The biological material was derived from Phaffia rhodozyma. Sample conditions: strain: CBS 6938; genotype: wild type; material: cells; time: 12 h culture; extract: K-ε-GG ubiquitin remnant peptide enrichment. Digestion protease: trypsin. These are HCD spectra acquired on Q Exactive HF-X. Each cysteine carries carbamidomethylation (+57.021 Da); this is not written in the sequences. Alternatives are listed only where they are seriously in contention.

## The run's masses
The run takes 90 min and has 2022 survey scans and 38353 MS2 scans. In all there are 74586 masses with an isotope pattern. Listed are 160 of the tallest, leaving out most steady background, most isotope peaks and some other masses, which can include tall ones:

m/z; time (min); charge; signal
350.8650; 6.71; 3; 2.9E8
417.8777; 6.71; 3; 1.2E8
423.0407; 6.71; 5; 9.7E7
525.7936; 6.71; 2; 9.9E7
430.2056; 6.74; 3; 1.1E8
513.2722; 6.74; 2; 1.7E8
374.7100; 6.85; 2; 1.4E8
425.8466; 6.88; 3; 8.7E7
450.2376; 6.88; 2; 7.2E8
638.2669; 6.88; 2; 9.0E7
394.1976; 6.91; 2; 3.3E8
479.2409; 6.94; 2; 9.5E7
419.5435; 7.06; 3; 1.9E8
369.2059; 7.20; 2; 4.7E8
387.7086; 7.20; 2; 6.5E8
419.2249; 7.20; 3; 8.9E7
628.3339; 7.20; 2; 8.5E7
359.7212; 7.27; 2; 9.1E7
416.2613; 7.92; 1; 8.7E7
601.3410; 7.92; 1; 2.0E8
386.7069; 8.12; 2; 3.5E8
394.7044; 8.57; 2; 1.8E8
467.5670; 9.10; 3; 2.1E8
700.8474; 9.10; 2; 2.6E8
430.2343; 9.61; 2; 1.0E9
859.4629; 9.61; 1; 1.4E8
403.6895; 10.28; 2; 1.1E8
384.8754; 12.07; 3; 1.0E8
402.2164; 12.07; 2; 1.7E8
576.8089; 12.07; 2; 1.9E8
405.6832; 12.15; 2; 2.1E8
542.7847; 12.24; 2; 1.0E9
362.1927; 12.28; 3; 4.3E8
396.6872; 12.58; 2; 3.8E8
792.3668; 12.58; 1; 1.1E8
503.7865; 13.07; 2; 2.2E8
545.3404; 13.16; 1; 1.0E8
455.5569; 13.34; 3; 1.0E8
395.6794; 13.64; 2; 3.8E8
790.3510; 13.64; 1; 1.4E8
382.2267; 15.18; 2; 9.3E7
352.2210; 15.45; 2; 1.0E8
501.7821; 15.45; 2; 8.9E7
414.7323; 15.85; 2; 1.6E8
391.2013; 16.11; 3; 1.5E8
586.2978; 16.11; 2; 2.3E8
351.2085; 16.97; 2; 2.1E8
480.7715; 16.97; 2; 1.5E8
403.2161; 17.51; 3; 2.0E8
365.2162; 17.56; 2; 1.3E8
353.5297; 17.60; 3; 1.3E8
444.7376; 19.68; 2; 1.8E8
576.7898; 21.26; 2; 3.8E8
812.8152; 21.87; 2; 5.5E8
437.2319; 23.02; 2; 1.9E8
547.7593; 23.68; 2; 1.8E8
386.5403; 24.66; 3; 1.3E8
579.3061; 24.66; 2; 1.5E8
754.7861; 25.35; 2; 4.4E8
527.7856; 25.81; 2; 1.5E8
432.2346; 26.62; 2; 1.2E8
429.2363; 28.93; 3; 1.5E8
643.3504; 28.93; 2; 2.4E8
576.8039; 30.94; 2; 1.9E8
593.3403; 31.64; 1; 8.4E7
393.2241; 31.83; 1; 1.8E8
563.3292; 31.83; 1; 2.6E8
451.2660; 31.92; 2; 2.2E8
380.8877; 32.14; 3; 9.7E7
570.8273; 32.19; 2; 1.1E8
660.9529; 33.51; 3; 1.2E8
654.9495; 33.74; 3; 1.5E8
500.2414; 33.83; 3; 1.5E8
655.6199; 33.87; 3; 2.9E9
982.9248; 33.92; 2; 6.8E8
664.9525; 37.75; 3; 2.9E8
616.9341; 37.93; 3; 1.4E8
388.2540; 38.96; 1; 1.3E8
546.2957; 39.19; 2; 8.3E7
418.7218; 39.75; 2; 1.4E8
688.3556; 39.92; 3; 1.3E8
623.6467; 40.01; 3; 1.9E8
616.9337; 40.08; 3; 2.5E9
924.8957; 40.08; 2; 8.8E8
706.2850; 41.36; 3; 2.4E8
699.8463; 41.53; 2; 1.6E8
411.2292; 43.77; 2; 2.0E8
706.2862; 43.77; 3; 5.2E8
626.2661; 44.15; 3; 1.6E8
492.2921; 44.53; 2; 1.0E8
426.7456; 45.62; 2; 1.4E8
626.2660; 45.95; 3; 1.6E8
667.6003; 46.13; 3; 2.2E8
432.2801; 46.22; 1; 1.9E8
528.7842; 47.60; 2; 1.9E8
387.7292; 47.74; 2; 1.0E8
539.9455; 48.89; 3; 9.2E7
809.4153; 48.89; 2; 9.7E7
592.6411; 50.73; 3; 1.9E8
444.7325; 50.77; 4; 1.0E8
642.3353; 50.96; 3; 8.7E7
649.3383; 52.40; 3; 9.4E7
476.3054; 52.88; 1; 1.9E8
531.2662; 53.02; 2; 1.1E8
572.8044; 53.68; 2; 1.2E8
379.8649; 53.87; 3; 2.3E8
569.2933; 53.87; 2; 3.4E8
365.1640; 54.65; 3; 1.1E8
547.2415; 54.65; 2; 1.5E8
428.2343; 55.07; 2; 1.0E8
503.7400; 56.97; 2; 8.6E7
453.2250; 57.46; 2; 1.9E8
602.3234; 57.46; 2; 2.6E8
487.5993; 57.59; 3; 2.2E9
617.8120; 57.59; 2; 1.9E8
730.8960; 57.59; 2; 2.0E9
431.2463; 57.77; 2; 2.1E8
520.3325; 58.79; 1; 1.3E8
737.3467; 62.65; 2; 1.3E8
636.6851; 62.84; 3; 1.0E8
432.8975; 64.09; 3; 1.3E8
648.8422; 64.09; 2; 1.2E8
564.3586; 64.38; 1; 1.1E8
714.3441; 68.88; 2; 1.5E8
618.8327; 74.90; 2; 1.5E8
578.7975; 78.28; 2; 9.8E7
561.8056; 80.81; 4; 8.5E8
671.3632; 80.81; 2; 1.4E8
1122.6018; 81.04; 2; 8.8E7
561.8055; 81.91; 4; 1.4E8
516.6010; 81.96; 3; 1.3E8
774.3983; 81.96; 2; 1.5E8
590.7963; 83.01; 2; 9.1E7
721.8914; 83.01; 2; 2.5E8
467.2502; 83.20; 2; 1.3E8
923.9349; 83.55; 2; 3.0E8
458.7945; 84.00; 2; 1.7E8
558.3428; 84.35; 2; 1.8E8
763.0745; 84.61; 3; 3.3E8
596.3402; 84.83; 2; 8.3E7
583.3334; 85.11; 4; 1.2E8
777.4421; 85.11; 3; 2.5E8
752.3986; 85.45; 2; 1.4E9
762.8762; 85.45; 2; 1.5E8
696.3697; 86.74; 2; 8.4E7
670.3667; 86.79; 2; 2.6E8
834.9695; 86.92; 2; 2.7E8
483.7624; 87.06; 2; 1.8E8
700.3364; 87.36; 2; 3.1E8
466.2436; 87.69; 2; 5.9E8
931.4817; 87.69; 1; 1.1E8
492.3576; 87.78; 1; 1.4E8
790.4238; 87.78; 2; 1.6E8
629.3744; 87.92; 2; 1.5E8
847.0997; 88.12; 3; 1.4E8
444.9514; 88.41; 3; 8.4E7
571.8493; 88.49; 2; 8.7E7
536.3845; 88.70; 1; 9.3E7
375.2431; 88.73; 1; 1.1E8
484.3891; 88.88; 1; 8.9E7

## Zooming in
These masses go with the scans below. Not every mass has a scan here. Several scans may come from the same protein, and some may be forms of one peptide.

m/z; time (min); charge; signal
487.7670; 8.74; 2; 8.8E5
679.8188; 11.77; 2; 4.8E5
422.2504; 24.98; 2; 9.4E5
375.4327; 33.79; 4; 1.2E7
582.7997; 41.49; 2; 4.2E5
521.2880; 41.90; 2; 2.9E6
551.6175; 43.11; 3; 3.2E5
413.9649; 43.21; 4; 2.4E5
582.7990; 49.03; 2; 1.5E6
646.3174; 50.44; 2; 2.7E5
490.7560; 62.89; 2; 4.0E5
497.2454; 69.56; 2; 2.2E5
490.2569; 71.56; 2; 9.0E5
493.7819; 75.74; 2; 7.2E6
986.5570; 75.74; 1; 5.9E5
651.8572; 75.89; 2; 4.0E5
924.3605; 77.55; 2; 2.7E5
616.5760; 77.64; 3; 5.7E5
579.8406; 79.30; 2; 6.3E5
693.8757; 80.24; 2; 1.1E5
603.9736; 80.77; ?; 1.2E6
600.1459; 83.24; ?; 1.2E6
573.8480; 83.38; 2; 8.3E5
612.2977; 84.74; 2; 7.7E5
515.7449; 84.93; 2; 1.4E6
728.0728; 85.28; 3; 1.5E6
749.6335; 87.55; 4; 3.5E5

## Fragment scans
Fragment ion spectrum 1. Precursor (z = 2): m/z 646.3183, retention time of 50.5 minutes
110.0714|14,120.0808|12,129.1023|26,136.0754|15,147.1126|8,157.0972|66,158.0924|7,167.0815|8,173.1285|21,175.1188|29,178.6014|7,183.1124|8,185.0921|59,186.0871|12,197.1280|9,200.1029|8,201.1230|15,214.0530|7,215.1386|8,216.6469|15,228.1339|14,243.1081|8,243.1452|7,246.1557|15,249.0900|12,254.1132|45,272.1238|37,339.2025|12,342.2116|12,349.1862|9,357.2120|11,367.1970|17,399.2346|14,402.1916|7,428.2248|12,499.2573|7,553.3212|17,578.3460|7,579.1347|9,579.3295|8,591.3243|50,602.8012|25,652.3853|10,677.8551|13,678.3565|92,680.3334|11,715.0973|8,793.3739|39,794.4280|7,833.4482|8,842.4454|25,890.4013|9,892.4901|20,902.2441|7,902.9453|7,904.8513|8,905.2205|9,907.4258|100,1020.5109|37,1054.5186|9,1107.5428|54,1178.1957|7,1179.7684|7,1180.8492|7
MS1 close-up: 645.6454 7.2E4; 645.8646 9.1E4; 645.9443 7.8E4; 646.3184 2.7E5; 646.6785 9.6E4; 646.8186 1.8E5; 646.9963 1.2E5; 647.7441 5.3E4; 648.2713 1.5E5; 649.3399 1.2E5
Potential peptides:
1. SPSLNDSPTFAR (secure)
Annotated peaks:
ion	m/z
imm(F)	120.0808
a2	157.0972
y1-NH3	158.0924
b2-H2O	167.0815
int. SL-CO	173.1285
y1	175.1188
int. SL-H2O	183.1124
b2	185.0921
int. SL	201.1230
int. LN	228.1339
y2	246.1557
b3-H2O	254.1132
b3	272.1238
b4-H2O	367.1970
y5	591.3243
y11(2+)	602.8012
y6	678.3565
y8-NH3	890.4013
y8	907.4258
y9	1020.5109
y10	1107.5428

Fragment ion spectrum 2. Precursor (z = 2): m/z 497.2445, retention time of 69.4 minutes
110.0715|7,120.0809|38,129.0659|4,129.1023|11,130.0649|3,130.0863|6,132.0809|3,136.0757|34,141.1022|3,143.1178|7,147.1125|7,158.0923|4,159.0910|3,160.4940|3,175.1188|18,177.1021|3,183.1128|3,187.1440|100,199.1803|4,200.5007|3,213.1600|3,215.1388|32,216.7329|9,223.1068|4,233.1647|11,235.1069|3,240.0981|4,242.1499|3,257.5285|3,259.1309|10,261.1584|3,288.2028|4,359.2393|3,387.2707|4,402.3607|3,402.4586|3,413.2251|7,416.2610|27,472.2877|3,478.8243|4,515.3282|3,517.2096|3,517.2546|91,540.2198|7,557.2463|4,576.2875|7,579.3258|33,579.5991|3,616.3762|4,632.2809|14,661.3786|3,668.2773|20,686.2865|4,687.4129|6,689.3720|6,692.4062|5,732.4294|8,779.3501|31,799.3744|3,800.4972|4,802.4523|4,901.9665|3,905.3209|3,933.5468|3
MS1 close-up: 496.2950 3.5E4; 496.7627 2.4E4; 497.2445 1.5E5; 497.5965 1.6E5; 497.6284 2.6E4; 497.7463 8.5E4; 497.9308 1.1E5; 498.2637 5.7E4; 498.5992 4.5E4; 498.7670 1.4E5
Potential peptides:
1. TLFDPMGGR (uncertain)
Annotated peaks:
ion	m/z
imm(F)	120.0809
y1-NH3	158.0923
y1	175.1188
a2	187.1440
b2	215.1388
int. LF-CO	233.1647
y5(2+)	259.1309
int. LF	261.1584
y5	517.2546
y6	632.2809
y7	779.3501

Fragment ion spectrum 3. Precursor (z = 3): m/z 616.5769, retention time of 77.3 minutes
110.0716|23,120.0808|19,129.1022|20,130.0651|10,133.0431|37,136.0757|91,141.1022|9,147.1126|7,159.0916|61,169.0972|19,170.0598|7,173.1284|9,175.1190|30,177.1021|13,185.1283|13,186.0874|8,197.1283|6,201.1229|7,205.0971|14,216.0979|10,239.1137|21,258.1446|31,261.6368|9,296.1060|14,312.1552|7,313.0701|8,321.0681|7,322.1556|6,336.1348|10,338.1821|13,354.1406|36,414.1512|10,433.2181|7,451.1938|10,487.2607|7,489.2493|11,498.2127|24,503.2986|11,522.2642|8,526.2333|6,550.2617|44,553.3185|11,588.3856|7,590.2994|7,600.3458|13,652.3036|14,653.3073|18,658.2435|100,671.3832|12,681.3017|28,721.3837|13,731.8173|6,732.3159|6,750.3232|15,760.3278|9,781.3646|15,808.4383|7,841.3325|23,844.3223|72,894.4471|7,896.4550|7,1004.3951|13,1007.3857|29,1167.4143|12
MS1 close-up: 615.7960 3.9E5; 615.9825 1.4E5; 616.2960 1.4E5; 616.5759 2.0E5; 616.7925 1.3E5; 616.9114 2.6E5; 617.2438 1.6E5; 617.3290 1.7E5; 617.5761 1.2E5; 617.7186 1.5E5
Potential peptides:
1. THDPVMCYWCCYR (secure)
Annotated peaks:
ion	m/z
imm(H)	110.0716
imm(C(cam))	133.0431
imm(Y)	136.0757
imm(W)	159.0916
y1	175.1190
int. PV	197.1283
b2	239.1137
int. DPV	312.1552
int. CC	321.0681
y2	338.1821
b3	354.1406
y5-NH3(2+)	414.1512
b4	451.1938
y3	498.2127
a5	522.2642
b5	550.2617
a6	653.3073
y4	658.2435
b6	681.3017
b7	841.3325
y5	844.3223
b8	1004.3951
y6	1007.3857
y7	1167.4143

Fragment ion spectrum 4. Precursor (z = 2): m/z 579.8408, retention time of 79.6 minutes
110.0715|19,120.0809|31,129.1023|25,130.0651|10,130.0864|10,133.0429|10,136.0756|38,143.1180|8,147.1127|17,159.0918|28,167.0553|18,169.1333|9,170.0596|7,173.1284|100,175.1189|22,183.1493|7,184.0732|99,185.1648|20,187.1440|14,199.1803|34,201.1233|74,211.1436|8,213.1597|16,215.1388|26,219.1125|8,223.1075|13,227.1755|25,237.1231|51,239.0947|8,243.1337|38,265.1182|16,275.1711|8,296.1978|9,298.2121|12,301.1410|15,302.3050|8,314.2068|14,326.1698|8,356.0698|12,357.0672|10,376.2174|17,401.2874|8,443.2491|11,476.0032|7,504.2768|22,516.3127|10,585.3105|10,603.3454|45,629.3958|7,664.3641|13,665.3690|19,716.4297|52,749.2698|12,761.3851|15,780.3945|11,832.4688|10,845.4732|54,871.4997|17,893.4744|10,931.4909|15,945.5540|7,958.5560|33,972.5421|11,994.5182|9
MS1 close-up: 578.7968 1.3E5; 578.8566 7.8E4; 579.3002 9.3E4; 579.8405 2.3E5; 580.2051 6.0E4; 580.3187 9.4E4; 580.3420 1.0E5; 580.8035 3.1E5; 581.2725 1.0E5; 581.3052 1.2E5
Potential peptides:
1. SLLEIVQTGAK (secure)
Annotated peaks:
ion	m/z
y1-H2O	129.1023
y1-NH3	130.0864
y1	147.1127
a2	173.1284
b2	201.1233
y3	275.1711
b3-H2O	296.1978
b3	314.2068
y4	376.2174
b4	443.2491
y5	504.2768
y6	603.3454
y7	716.4297
y8	845.4732
y9	958.5560

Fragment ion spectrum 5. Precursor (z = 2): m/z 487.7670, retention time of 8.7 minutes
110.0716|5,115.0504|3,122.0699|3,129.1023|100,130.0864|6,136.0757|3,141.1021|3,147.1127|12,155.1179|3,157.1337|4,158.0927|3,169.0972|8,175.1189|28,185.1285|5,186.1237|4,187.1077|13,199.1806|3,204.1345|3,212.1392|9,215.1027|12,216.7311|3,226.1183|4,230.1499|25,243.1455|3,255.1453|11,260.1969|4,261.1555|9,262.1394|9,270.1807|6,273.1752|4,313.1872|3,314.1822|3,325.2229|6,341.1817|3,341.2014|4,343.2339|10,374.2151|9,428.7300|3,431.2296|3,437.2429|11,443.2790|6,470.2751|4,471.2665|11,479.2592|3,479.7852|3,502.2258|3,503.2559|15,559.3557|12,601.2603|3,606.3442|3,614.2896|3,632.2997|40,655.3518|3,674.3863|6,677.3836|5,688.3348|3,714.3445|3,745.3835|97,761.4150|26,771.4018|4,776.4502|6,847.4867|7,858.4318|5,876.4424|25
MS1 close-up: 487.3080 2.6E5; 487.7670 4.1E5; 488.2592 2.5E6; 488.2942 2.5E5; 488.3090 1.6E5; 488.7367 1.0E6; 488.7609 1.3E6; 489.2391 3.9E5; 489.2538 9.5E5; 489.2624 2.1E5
Potential peptides:
1. TKLEEAQR (secure)
Annotated peaks:
ion	m/z
y1-NH3	158.0927
y1	175.1189
b2-H2O	212.1392
b2	230.1499
b3-H2O	325.2229
b3	343.2339
y3	374.2151
y7-NH3(2+)	428.7300
y7(2+)	437.2429
y4	503.2559
y5-H2O	614.2896
y5	632.2997
y6	745.3835
Probably co-isolated: KAVASVTATK [z=2] - y1 147.1127, y6 606.3442, y7 677.3836, y8 776.4502, y9 847.4867

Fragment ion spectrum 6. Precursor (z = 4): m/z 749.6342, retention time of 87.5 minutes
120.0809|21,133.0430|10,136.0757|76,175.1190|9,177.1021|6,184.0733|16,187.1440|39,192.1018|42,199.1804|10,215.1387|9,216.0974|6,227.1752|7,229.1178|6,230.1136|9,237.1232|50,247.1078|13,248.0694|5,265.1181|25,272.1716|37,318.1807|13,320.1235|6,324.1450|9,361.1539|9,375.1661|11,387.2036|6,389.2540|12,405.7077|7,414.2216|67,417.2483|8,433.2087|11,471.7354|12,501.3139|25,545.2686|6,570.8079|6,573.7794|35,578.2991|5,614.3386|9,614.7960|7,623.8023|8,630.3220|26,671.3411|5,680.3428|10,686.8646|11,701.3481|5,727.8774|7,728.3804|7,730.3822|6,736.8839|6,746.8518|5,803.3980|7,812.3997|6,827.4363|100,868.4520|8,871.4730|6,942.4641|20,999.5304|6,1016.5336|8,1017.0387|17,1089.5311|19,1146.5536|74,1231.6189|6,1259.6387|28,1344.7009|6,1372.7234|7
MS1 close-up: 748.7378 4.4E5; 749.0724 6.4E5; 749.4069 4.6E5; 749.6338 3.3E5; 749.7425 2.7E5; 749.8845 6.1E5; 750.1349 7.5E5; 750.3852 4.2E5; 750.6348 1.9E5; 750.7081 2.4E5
Potential peptides:
1. YTQSGGVRPFGISCLLIGFDPNDTKPR (secure)
Annotated peaks:
ion	m/z
imm(F)	120.0809
imm(C(cam))	133.0430
imm(Y)	136.0757
y1	175.1190
int. LL-CO	199.1804
int. QS	216.0974
int. LL	227.1752
int. TQ	230.1136
a2	237.1232
b2-H2O	247.1078
int. SC	248.0694
b2	265.1181
y2	272.1716
int. FGI	318.1807
int. GFD	320.1235
int. ISC	361.1539
b3-H2O	375.1661
int. CLL	387.2036
y7-NH3(2+)	405.7077
y7(2+)	414.2216
int. IGFD	433.2087
y8(2+)	471.7354
y4	501.3139
y9(2+)	545.2686
y10(2+)	573.7794
y15(3+)	578.2991
y11(2+)	630.3220
y12(2+)	686.8646
y6	730.3822
b14-H2O(2+)	746.8518
b15-H2O(2+)	803.3980
b15(2+)	812.3997
y7	827.4363
y24(3+)	868.4520
y8	942.4641
y9	1089.5311
y10	1146.5536
y11	1259.6387
y12	1372.7234

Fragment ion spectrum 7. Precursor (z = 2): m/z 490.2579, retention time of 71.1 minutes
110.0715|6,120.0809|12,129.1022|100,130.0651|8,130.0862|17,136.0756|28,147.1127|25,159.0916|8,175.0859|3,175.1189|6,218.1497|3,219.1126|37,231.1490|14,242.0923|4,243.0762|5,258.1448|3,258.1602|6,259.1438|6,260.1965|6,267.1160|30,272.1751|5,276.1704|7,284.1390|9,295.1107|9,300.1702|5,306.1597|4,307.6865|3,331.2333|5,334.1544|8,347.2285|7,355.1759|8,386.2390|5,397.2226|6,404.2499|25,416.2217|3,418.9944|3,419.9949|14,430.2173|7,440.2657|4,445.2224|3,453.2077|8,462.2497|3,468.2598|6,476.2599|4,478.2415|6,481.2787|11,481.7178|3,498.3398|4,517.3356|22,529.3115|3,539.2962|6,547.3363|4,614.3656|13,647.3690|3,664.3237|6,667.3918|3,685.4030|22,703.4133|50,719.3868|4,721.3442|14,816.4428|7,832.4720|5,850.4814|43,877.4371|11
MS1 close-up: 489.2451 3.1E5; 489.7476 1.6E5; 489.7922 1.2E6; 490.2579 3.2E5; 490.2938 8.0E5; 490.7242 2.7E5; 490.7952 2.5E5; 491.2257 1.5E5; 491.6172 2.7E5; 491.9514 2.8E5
Potential peptides:
1. YMAPWIAK (secure)
Annotated peaks:
ion	m/z
y1-H2O	129.1022
y1-NH3	130.0862
imm(Y)	136.0756
y1	147.1127
imm(W)	159.0916
y2	218.1497
a2	267.1160
b2	295.1107
y5(2+)	307.6865
y3	331.2333
int. APW	355.1759
int. PWI	397.2226
int. APWI	468.2598
y5	614.3656
y6	685.4030
y7	816.4428
Probably co-isolated: KFWLGSLK [z=2] - y2 260.1965, b2 276.1704, y3 347.2285, y4 404.2499, b3 462.2497, y5 517.3356, y6 703.4133, b6 719.3868, b7 832.4720, y7 850.4814

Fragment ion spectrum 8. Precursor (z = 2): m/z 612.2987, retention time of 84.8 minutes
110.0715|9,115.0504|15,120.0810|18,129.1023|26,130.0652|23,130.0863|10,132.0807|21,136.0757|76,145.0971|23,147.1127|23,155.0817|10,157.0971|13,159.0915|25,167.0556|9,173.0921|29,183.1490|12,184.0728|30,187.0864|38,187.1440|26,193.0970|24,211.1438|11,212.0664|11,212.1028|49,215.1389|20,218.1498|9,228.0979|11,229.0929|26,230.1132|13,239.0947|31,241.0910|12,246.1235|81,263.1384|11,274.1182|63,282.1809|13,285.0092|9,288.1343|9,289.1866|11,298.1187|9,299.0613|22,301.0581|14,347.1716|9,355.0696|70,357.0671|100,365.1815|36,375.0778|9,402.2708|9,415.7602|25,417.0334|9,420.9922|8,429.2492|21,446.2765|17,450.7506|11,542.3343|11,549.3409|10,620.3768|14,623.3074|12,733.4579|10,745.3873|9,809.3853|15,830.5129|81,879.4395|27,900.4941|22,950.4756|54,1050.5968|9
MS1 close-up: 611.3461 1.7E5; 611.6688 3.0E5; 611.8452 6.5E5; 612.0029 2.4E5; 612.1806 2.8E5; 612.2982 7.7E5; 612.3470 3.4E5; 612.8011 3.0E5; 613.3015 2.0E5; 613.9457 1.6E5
Potential peptides:
1. SWAGSASMWLK (probable)
Annotated peaks:
ion	m/z
y1-H2O	129.1023
y1-NH3	130.0863
y1	147.1127
imm(W)	159.0915
a2	246.1235
b2	274.1182
y3-NH3	429.2492
y3	446.2765
y8	879.4395
y9	950.4756

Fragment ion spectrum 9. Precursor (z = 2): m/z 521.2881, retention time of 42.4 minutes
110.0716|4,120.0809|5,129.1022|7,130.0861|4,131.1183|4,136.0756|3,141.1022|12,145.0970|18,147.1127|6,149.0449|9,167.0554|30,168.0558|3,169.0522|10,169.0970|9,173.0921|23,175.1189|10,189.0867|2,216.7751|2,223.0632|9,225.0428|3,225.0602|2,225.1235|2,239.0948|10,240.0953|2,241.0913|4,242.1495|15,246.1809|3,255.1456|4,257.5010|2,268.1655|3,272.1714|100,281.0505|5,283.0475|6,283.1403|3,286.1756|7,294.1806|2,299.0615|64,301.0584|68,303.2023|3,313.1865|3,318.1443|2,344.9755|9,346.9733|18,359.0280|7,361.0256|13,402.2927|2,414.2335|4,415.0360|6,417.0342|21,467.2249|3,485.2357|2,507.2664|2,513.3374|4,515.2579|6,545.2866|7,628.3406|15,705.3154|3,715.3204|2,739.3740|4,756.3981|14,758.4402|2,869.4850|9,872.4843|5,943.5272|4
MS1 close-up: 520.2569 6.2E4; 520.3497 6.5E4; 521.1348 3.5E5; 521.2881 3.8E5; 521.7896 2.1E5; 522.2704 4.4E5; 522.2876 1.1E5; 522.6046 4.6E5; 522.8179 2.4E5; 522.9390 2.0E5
Potential peptides:
1. TALQLQDPR (secure)
Annotated peaks:
ion	m/z
a2	145.0970
b2	173.0921
y1	175.1189
y2-NH3	255.1456
b3-H2O	268.1655
y2	272.1714
b3	286.1756
int. ALQ	313.1865
b4	414.2335
int. QLQD	485.2357
y4	515.2579
y5	628.3406
y6-NH3	739.3740
y6	756.3981
y7	869.4850

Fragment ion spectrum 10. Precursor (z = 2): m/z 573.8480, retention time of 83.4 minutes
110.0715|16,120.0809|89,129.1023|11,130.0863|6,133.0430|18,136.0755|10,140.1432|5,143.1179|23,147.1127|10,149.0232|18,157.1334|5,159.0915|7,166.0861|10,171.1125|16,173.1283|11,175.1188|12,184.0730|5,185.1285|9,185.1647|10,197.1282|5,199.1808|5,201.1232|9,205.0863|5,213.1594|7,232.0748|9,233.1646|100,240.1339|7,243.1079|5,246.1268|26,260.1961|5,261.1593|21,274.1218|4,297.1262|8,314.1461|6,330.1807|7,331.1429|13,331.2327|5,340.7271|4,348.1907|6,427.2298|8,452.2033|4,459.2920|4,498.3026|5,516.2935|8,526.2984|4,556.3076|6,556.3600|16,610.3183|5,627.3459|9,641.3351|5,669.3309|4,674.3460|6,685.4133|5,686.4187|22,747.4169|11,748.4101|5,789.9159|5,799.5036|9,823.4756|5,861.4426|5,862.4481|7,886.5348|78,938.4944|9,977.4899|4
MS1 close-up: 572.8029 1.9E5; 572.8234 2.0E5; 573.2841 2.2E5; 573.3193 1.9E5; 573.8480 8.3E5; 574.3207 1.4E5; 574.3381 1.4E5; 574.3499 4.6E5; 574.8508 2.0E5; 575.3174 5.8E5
Potential peptides:
1. FISLINQAIK (secure)
Annotated peaks:
ion	m/z
imm(F)	120.0809
y1-H2O	129.1023
y1-NH3	130.0863
y1	147.1127
int. AI-CO	157.1334
int. IS-CO	173.1283
int. AI	185.1285
int. IS	201.1232
a2	233.1646
int. NQ	243.1079
y2	260.1961
b2	261.1593
int. NQA	314.1461
b3-H2O	330.1807
y3	331.2327
b3	348.1907
int. INQA	427.2298
y4	459.2920
y5-NH3	556.3076
y6	686.4187
y7	799.5036
y8	886.5348

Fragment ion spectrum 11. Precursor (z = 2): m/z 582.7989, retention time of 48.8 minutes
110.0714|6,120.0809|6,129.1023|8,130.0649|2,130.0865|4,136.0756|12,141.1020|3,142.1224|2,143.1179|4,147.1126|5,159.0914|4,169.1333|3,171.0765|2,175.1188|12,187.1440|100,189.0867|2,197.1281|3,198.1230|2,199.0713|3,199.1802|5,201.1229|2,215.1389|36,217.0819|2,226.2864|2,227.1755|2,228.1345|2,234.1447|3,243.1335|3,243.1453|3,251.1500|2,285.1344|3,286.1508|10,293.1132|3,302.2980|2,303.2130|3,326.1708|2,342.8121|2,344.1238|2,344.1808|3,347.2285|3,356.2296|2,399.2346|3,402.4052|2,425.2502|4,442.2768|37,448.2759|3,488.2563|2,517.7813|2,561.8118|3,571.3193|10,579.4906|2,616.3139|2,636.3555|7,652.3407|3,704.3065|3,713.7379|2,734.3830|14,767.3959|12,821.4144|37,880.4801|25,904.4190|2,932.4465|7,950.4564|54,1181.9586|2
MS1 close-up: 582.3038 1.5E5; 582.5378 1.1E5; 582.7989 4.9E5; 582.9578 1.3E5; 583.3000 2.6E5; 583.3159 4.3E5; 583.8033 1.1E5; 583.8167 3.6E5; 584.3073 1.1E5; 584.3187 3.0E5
Potential peptides:
1. TLESYEPAVR (secure)
Annotated peaks:
ion	m/z
imm(Y)	136.0756
y1	175.1188
a2	187.1440
int. ES-CO	189.0867
b2-H2O	197.1281
int. ES-H2O	199.0713
b2	215.1389
int. ES	217.0819
int. LE	243.1335
int. YE	293.1132
b3-H2O	326.1708
b3	344.1808
y4-NH3	425.2502
y4	442.2768
y5	571.3193
y6	734.3830
y7	821.4144
y8-H2O	932.4465
y8	950.4564

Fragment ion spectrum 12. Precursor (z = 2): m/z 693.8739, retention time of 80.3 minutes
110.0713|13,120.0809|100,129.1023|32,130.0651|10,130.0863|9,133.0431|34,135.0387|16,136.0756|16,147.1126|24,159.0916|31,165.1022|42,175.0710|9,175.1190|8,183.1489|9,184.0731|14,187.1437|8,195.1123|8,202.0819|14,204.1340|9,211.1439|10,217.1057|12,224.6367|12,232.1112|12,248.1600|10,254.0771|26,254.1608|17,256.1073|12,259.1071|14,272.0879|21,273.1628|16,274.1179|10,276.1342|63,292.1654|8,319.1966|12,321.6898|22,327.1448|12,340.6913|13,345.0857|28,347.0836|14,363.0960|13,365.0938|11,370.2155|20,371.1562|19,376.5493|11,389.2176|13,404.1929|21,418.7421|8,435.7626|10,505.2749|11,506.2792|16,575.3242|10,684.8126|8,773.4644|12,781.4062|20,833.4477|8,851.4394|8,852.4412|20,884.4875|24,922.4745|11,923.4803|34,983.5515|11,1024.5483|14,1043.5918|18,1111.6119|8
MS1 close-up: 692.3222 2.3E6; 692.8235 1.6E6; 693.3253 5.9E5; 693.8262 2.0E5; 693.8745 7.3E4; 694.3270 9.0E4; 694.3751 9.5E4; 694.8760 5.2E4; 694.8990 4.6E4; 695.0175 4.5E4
Potential peptides:
1. FQQVGYAYAVLK (probable)
Annotated peaks:
ion	m/z
imm(F)	120.0809
y1-H2O	129.1023
y1-NH3	130.0863
imm(Y)	136.0756
y1	147.1126
b2-NH3	259.1071
b2	276.1342
b3	404.1929
y8	884.4875
y9	983.5515
y10	1111.6119
Probably co-isolated: DSCVAAFQWATK [z=2] - y2 248.1600, y3 319.1966, b3 363.0960, y4 505.2749, y7 851.4394, y8 922.4745

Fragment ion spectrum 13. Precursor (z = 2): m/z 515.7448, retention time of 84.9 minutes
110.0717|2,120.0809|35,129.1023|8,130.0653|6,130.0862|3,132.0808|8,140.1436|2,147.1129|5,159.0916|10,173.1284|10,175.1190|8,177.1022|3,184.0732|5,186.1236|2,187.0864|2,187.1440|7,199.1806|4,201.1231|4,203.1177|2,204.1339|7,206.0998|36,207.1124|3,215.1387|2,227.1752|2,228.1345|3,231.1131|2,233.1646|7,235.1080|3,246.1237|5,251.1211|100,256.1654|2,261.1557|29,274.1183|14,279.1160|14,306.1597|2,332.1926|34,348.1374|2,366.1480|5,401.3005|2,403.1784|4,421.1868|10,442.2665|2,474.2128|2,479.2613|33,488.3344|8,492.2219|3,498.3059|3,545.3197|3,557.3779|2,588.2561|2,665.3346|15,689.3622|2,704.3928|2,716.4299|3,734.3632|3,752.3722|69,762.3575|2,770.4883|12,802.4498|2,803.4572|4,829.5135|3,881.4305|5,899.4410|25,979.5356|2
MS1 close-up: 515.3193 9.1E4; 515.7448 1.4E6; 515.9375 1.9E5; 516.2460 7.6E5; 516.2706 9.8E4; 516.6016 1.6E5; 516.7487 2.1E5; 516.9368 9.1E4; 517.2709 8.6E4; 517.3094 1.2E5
Potential peptides:
1. MFSWFAGGK (secure)
Annotated peaks:
ion	m/z
imm(F)	120.0809
y1-H2O	129.1023
y1-NH3	130.0862
y1	147.1129
imm(W)	159.0916
y2-H2O	186.1236
y2	204.1339
int. FS-CO	207.1124
int. FS	235.1080
int. SW-CO	246.1237
a2	251.1211
y3	261.1557
int. SW	274.1183
b2	279.1160
y4	332.1926
b3-H2O	348.1374
b3	366.1480
int. FSW-H2O	403.1784
int. FSW	421.1868
y5	479.2613
int. SWFA	492.2219
y6	665.3346
y7-H2O	734.3632
y7	752.3722
y8-H2O	881.4305
y8	899.4410

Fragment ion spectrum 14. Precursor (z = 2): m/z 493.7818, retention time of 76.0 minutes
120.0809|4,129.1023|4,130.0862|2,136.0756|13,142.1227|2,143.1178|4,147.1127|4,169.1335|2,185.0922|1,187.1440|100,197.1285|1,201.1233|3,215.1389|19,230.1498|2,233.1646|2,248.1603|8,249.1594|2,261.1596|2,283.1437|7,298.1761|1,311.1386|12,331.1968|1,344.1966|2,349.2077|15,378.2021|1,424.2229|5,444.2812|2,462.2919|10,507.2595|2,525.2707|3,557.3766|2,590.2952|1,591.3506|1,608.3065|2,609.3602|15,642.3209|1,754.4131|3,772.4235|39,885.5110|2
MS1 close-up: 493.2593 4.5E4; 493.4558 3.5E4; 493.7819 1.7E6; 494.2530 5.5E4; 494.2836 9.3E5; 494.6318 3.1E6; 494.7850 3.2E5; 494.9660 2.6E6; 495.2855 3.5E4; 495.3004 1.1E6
Potential peptides:
1. TLYFLTTK (secure)
Annotated peaks:
ion	m/z
imm(F)	120.0809
y1-H2O	129.1023
y1-NH3	130.0862
imm(Y)	136.0756
y1	147.1127
a2	187.1440
b2-H2O	197.1285
b2	215.1389
y2-H2O	230.1498
int. FL-CO	233.1646
y2	248.1603
int. FL	261.1596
int. YF-CO	283.1437
int. YF	311.1386
y3-H2O	331.1968
y3	349.2077
b3	378.2021
int. LYF	424.2229
y4-H2O	444.2812
y4	462.2919
b4-H2O	507.2595
b4	525.2707
y5-H2O	591.3506
y5	609.3602
y6-H2O	754.4131
y6	772.4235
y7	885.5110

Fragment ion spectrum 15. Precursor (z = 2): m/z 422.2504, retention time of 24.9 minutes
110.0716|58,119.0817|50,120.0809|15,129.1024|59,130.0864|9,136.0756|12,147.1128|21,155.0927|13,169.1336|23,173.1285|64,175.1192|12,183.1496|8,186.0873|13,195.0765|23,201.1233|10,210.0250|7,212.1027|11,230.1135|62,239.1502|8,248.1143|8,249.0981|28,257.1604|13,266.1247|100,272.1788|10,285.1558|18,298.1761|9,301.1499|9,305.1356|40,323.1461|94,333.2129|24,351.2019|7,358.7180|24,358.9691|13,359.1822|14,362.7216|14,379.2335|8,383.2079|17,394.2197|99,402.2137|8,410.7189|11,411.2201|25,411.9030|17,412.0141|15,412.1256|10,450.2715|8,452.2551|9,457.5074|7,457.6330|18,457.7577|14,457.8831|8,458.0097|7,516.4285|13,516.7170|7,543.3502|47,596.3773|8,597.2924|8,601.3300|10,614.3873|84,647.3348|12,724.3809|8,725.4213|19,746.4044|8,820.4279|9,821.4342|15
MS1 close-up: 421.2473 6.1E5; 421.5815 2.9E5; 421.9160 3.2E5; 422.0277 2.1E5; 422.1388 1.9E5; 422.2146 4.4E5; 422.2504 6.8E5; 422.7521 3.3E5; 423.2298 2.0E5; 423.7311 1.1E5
Potential peptides:
1. TQAPLSVK (secure)
Annotated peaks:
ion	m/z
y1-H2O	129.1024
y1-NH3	130.0864
y1	147.1128
b2-H2O	212.1027
b2	230.1135
y5(2+)	272.1788
int. PLS	298.1761
b3	301.1499
y3	333.2129
y7-H2O(2+)	362.7216
y5	543.3502
y6-H2O	596.3773
y6	614.3873
y7-NH3	725.4213

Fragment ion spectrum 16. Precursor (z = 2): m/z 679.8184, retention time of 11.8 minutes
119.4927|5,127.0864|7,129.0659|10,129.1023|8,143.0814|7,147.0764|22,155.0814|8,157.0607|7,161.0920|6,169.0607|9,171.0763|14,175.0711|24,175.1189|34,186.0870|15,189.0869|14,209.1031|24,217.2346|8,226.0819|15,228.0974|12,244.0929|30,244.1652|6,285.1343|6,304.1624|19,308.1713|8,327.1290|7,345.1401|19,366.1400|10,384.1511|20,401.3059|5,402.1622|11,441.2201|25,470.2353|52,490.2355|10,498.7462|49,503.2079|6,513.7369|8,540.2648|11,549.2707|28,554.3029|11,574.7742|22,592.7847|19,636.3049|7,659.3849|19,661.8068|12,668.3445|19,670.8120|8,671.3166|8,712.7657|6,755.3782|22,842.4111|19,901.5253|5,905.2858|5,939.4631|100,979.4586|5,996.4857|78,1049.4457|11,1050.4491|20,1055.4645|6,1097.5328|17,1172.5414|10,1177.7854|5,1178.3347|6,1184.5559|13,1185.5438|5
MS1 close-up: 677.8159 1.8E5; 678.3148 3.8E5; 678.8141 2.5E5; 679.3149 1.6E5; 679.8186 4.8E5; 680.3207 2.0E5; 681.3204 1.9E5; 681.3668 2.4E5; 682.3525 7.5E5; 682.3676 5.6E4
Potential peptides:
1. SSSTGPSSNLHER (secure)
Annotated peaks:
ion	m/z
int. GP-CO	127.0864
a2	147.0764
int. GP	155.0814
b2-H2O	157.0607
int. ST-CO	161.0920
int. ST-H2O	171.0763
b2	175.0711
y1	175.1189
int. ST	189.0869
b3-H2O	244.0929
y2	304.1624
b4-H2O	345.1401
b5-H2O	402.1622
y3	441.2201
y8(2+)	470.2353
y9-NH3(2+)	490.2355
y9(2+)	498.7462
y10-H2O(2+)	540.2648
y10(2+)	549.2707
y4	554.3029
y11(2+)	592.7847
y12(2+)	636.3049
y5	668.3445
parent-H2O(2+)	670.8120
parent-H2O(2+) isotope	671.3166
y6	755.3782
y7	842.4111
y8	939.4631
y9-NH3	979.4586
y9	996.4857
b11	1055.4645
y10	1097.5328
y11	1184.5559

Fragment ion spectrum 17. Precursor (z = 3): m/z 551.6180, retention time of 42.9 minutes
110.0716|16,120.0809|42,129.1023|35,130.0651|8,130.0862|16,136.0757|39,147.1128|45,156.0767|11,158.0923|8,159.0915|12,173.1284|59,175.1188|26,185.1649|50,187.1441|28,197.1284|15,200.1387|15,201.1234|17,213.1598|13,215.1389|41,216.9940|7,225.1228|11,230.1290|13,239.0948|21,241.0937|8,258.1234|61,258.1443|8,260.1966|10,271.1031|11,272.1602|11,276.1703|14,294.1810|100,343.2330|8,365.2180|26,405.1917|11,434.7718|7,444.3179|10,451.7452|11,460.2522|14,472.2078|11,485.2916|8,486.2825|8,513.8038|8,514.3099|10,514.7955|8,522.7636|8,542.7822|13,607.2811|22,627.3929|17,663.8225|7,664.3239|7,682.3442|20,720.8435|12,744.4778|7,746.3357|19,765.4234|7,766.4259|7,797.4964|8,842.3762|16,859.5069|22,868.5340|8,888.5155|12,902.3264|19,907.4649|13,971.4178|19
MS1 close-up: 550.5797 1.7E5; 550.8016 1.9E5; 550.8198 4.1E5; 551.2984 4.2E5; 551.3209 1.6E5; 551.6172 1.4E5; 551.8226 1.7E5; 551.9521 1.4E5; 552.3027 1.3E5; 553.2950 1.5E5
Potential peptides:
1. VINIK[GG]ECPLCHR (secure)
Annotated peaks:
ion	m/z
imm(H)	110.0716
y1-NH3	158.0923
y1	175.1188
a2	185.1649
b2	213.1598
y3	472.2078
y8(2+)	607.2811
y9(2+)	663.8225
y9(2+) isotope	664.3239
y5	682.3442
y10(2+)	720.8435
y6	842.3762
y7	971.4178

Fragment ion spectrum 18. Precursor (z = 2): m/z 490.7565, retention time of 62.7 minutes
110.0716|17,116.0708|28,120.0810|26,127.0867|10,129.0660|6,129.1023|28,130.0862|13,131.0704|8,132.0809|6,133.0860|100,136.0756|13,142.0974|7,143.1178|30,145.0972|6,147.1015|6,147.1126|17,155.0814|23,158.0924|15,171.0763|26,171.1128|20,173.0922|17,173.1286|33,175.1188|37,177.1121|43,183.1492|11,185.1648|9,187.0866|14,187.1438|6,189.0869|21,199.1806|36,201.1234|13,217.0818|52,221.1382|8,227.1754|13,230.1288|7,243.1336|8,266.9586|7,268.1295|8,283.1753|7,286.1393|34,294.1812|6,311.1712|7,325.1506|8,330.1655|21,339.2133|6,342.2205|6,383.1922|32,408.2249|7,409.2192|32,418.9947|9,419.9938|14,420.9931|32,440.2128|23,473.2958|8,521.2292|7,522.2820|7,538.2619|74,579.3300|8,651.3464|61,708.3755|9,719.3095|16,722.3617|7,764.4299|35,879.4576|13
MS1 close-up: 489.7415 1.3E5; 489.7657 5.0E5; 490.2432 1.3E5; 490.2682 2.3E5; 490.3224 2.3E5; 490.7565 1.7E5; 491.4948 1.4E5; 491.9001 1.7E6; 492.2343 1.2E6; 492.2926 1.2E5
Potential peptides:
1. TDLLEAYR (secure)
Annotated peaks:
ion	m/z
imm(Y)	136.0756
y1-NH3	158.0924
y1	175.1188
a2	189.0869
b2	217.0818
b3	330.1655
y3	409.2192
y4	538.2619
y5	651.3464
y6	764.4299
y7	879.4576

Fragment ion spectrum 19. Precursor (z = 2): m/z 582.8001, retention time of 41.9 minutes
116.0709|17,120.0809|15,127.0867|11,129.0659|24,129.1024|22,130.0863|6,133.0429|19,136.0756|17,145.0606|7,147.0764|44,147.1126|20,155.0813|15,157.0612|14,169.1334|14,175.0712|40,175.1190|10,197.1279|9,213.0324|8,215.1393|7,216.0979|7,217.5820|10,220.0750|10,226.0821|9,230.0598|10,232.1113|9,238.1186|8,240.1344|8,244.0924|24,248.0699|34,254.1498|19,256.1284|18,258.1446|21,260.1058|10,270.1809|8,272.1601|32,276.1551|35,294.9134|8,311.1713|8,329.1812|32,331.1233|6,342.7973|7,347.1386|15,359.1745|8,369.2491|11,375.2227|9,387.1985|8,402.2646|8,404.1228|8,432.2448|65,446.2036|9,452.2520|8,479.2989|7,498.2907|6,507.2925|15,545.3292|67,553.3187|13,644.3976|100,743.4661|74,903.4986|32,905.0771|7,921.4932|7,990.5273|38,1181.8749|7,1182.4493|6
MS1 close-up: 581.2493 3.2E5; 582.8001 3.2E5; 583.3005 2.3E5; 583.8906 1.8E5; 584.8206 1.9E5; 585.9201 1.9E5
Potential peptides:
1. SSSCVVLGVEK (secure)
Annotated peaks:
ion	m/z
y1-H2O	129.1024
y1-NH3	130.0863
imm(C(cam))	133.0429
a2	147.0764
y1	147.1126
b2-H2O	157.0612
b2	175.0712
int. SC-CO	220.0750
int. SC-H2O	230.0598
int. CV-CO	232.1113
b3-H2O	244.0924
int. SC	248.0699
y2-H2O	258.1446
int. CV	260.1058
int. VLG	270.1809
y2	276.1551
int. SCV	347.1386
int. CVV	359.1745
int. VVLG	369.2491
y3	375.2227
b4-H2O	404.1228
y4	432.2448
int. SCVV	446.2036
y8(2+)	452.2520
y5	545.3292
y6	644.3976
y7	743.4661
y8	903.4986
y9	990.5273

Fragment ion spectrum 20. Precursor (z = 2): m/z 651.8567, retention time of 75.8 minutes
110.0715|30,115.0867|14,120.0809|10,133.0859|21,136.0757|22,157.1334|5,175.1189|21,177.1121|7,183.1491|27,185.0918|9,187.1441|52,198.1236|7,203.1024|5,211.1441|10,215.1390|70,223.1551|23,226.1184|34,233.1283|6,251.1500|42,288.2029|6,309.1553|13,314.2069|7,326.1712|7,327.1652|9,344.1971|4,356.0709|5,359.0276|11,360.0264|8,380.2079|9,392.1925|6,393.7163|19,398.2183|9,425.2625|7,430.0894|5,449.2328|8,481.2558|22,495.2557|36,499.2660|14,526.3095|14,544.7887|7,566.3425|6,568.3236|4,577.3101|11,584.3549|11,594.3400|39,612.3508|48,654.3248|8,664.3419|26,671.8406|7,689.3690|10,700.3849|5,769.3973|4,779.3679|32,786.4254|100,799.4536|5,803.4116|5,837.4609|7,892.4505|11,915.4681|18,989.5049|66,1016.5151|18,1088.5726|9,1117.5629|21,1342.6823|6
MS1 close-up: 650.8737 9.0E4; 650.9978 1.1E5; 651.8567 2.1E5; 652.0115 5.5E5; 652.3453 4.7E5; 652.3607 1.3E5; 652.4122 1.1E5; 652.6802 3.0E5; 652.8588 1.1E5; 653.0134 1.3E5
Potential peptides:
1. TIVPIDSPTFGR (secure)
Annotated peaks:
ion	m/z
imm(F)	120.0809
y1	175.1189
a2	187.1441
b2	215.1390
b3	314.2069
int. PID	326.1712
y9(2+)	495.2557
y10(2+)	544.7887
y5	577.3101
y6	664.3419
y7	779.3679
y8	892.4505
y9	989.5049
y10	1088.5726
Probably co-isolated: HLFTIPQTTEPYTHLR [z=3] - b2 251.1500, y2 288.2029, b3 398.2183, y3 425.2625, b4 499.2660, y4 526.3095, b5 612.3508, y5 689.3690, y6 786.4254, b7 837.4609, y7 915.4681, y8 1016.5151, y9 1117.5629, y11 1342.6823

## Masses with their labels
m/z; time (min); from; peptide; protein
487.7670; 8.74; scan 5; TKLEEAQR; Structural maintenance of chromosomes protein (A0A0F7SUK4)
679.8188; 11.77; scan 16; SSSTGPSSNLHER; Protein-vacuolar targeting-related protein (A0A0F7SLP7)
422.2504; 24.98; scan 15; TQAPLSVK; Phospholipid:diacylglycerol acyltransferase (A0A0F7SFQ3)
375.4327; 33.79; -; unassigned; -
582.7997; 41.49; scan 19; SSSCVVLGVEK; Proteasome subunit alpha type (A0A0F7SSB1)
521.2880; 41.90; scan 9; TALQLQDPR; Proteasome subunit alpha type (A0A0F7SSB1)
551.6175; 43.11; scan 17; VINIK[GG]ECPLCHR; Phosphatidylserine decarboxylase (A0A0F7SRG2)
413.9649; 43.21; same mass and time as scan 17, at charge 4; VINIK[GG]ECPLCHR; Phosphatidylserine decarboxylase (A0A0F7SRG2)
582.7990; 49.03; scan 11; TLESYEPAVR; Ferrochelatase (A0A0F7SFW2)
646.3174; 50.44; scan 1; SPSLNDSPTFAR; Ferrochelatase (A0A0F7SFW2)
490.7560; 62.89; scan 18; TDLLEAYR; Molecular chaperone (DnaJ superfamily) (A0A0F7SRC8)
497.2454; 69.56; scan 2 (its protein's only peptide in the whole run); TLFDPMGGR (uncertain); Nonsense-mediated mRNA decay protein (A0A0F7SFP2), if the peptide is right (rests on one peptide)
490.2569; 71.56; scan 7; YMAPWIAK; Ferrochelatase (A0A0F7SFW2)
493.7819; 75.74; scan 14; TLYFLTTK; Protein-vacuolar targeting-related protein (A0A0F7SLP7)
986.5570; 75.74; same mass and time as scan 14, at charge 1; TLYFLTTK; Protein-vacuolar targeting-related protein (A0A0F7SLP7)
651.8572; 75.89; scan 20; TIVPIDSPTFGR; Phosphatidylserine decarboxylase (A0A0F7SRG2)
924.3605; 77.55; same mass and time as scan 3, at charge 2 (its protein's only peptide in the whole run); THDPVMCYWCCYR; Uncharacterized conserved protein (A0A0F7SRS8) (rests on one peptide)
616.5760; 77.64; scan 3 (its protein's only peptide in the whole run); THDPVMCYWCCYR; Uncharacterized conserved protein (A0A0F7SRS8) (rests on one peptide)
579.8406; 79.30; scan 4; SLLEIVQTGAK; Proteasome subunit alpha type (A0A0F7SSB1)
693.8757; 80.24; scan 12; FQQVGYAYAVLK; Molecular chaperone (DnaJ superfamily) (A0A0F7SRC8)
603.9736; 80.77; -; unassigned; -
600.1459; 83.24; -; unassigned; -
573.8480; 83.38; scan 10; FISLINQAIK; Molecular chaperone (DnaJ superfamily) (A0A0F7SRC8)
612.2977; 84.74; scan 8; SWAGSASMWLK; Phospholipid:diacylglycerol acyltransferase (A0A0F7SFQ3)
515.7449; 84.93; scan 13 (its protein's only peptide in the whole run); MFSWFAGGK; Uncharacterized protein (A0A0F7SI20) (rests on one peptide)
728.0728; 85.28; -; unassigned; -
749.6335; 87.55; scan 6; YTQSGGVRPFGISCLLIGFDPNDTKPR; Proteasome subunit alpha type (A0A0F7SSB1)

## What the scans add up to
- Scans 1, 7 and 11: 3 peptides of Ferrochelatase (A0A0F7SFW2, Phaffia rhodozyma). These scans cover residues 72-79, 215-224 and 337-348 of its 402 residues.
- Scans 4, 6, 9 and 19: 4 peptides of Proteasome subunit alpha type (A0A0F7SSB1, Phaffia rhodozyma). These scans cover residues 39-49, 51-59, 120-146 and 195-205 of its 276 residues.
- Scans 8 and 15: 2 peptides of Phospholipid:diacylglycerol acyltransferase (A0A0F7SFQ3, Phaffia rhodozyma). These scans cover residues 29-36 and 400-410 of its 713 residues.
- Scans 10, 12 and 18: 3 peptides of Molecular chaperone (DnaJ superfamily) (A0A0F7SRC8, Phaffia rhodozyma). These scans cover residues 66-77, 136-143 and 167-176 of its 340 residues.
- Scans 14 and 16: 2 peptides of Protein-vacuolar targeting-related protein (A0A0F7SLP7, Phaffia rhodozyma). These scans cover residues 33-45 and 247-254 of its 413 residues.
- Scans 17 and 20: 2 peptides of Phosphatidylserine decarboxylase (A0A0F7SRG2, Phaffia rhodozyma). These scans cover residues 677-688 and 959-970 of its 1068 residues.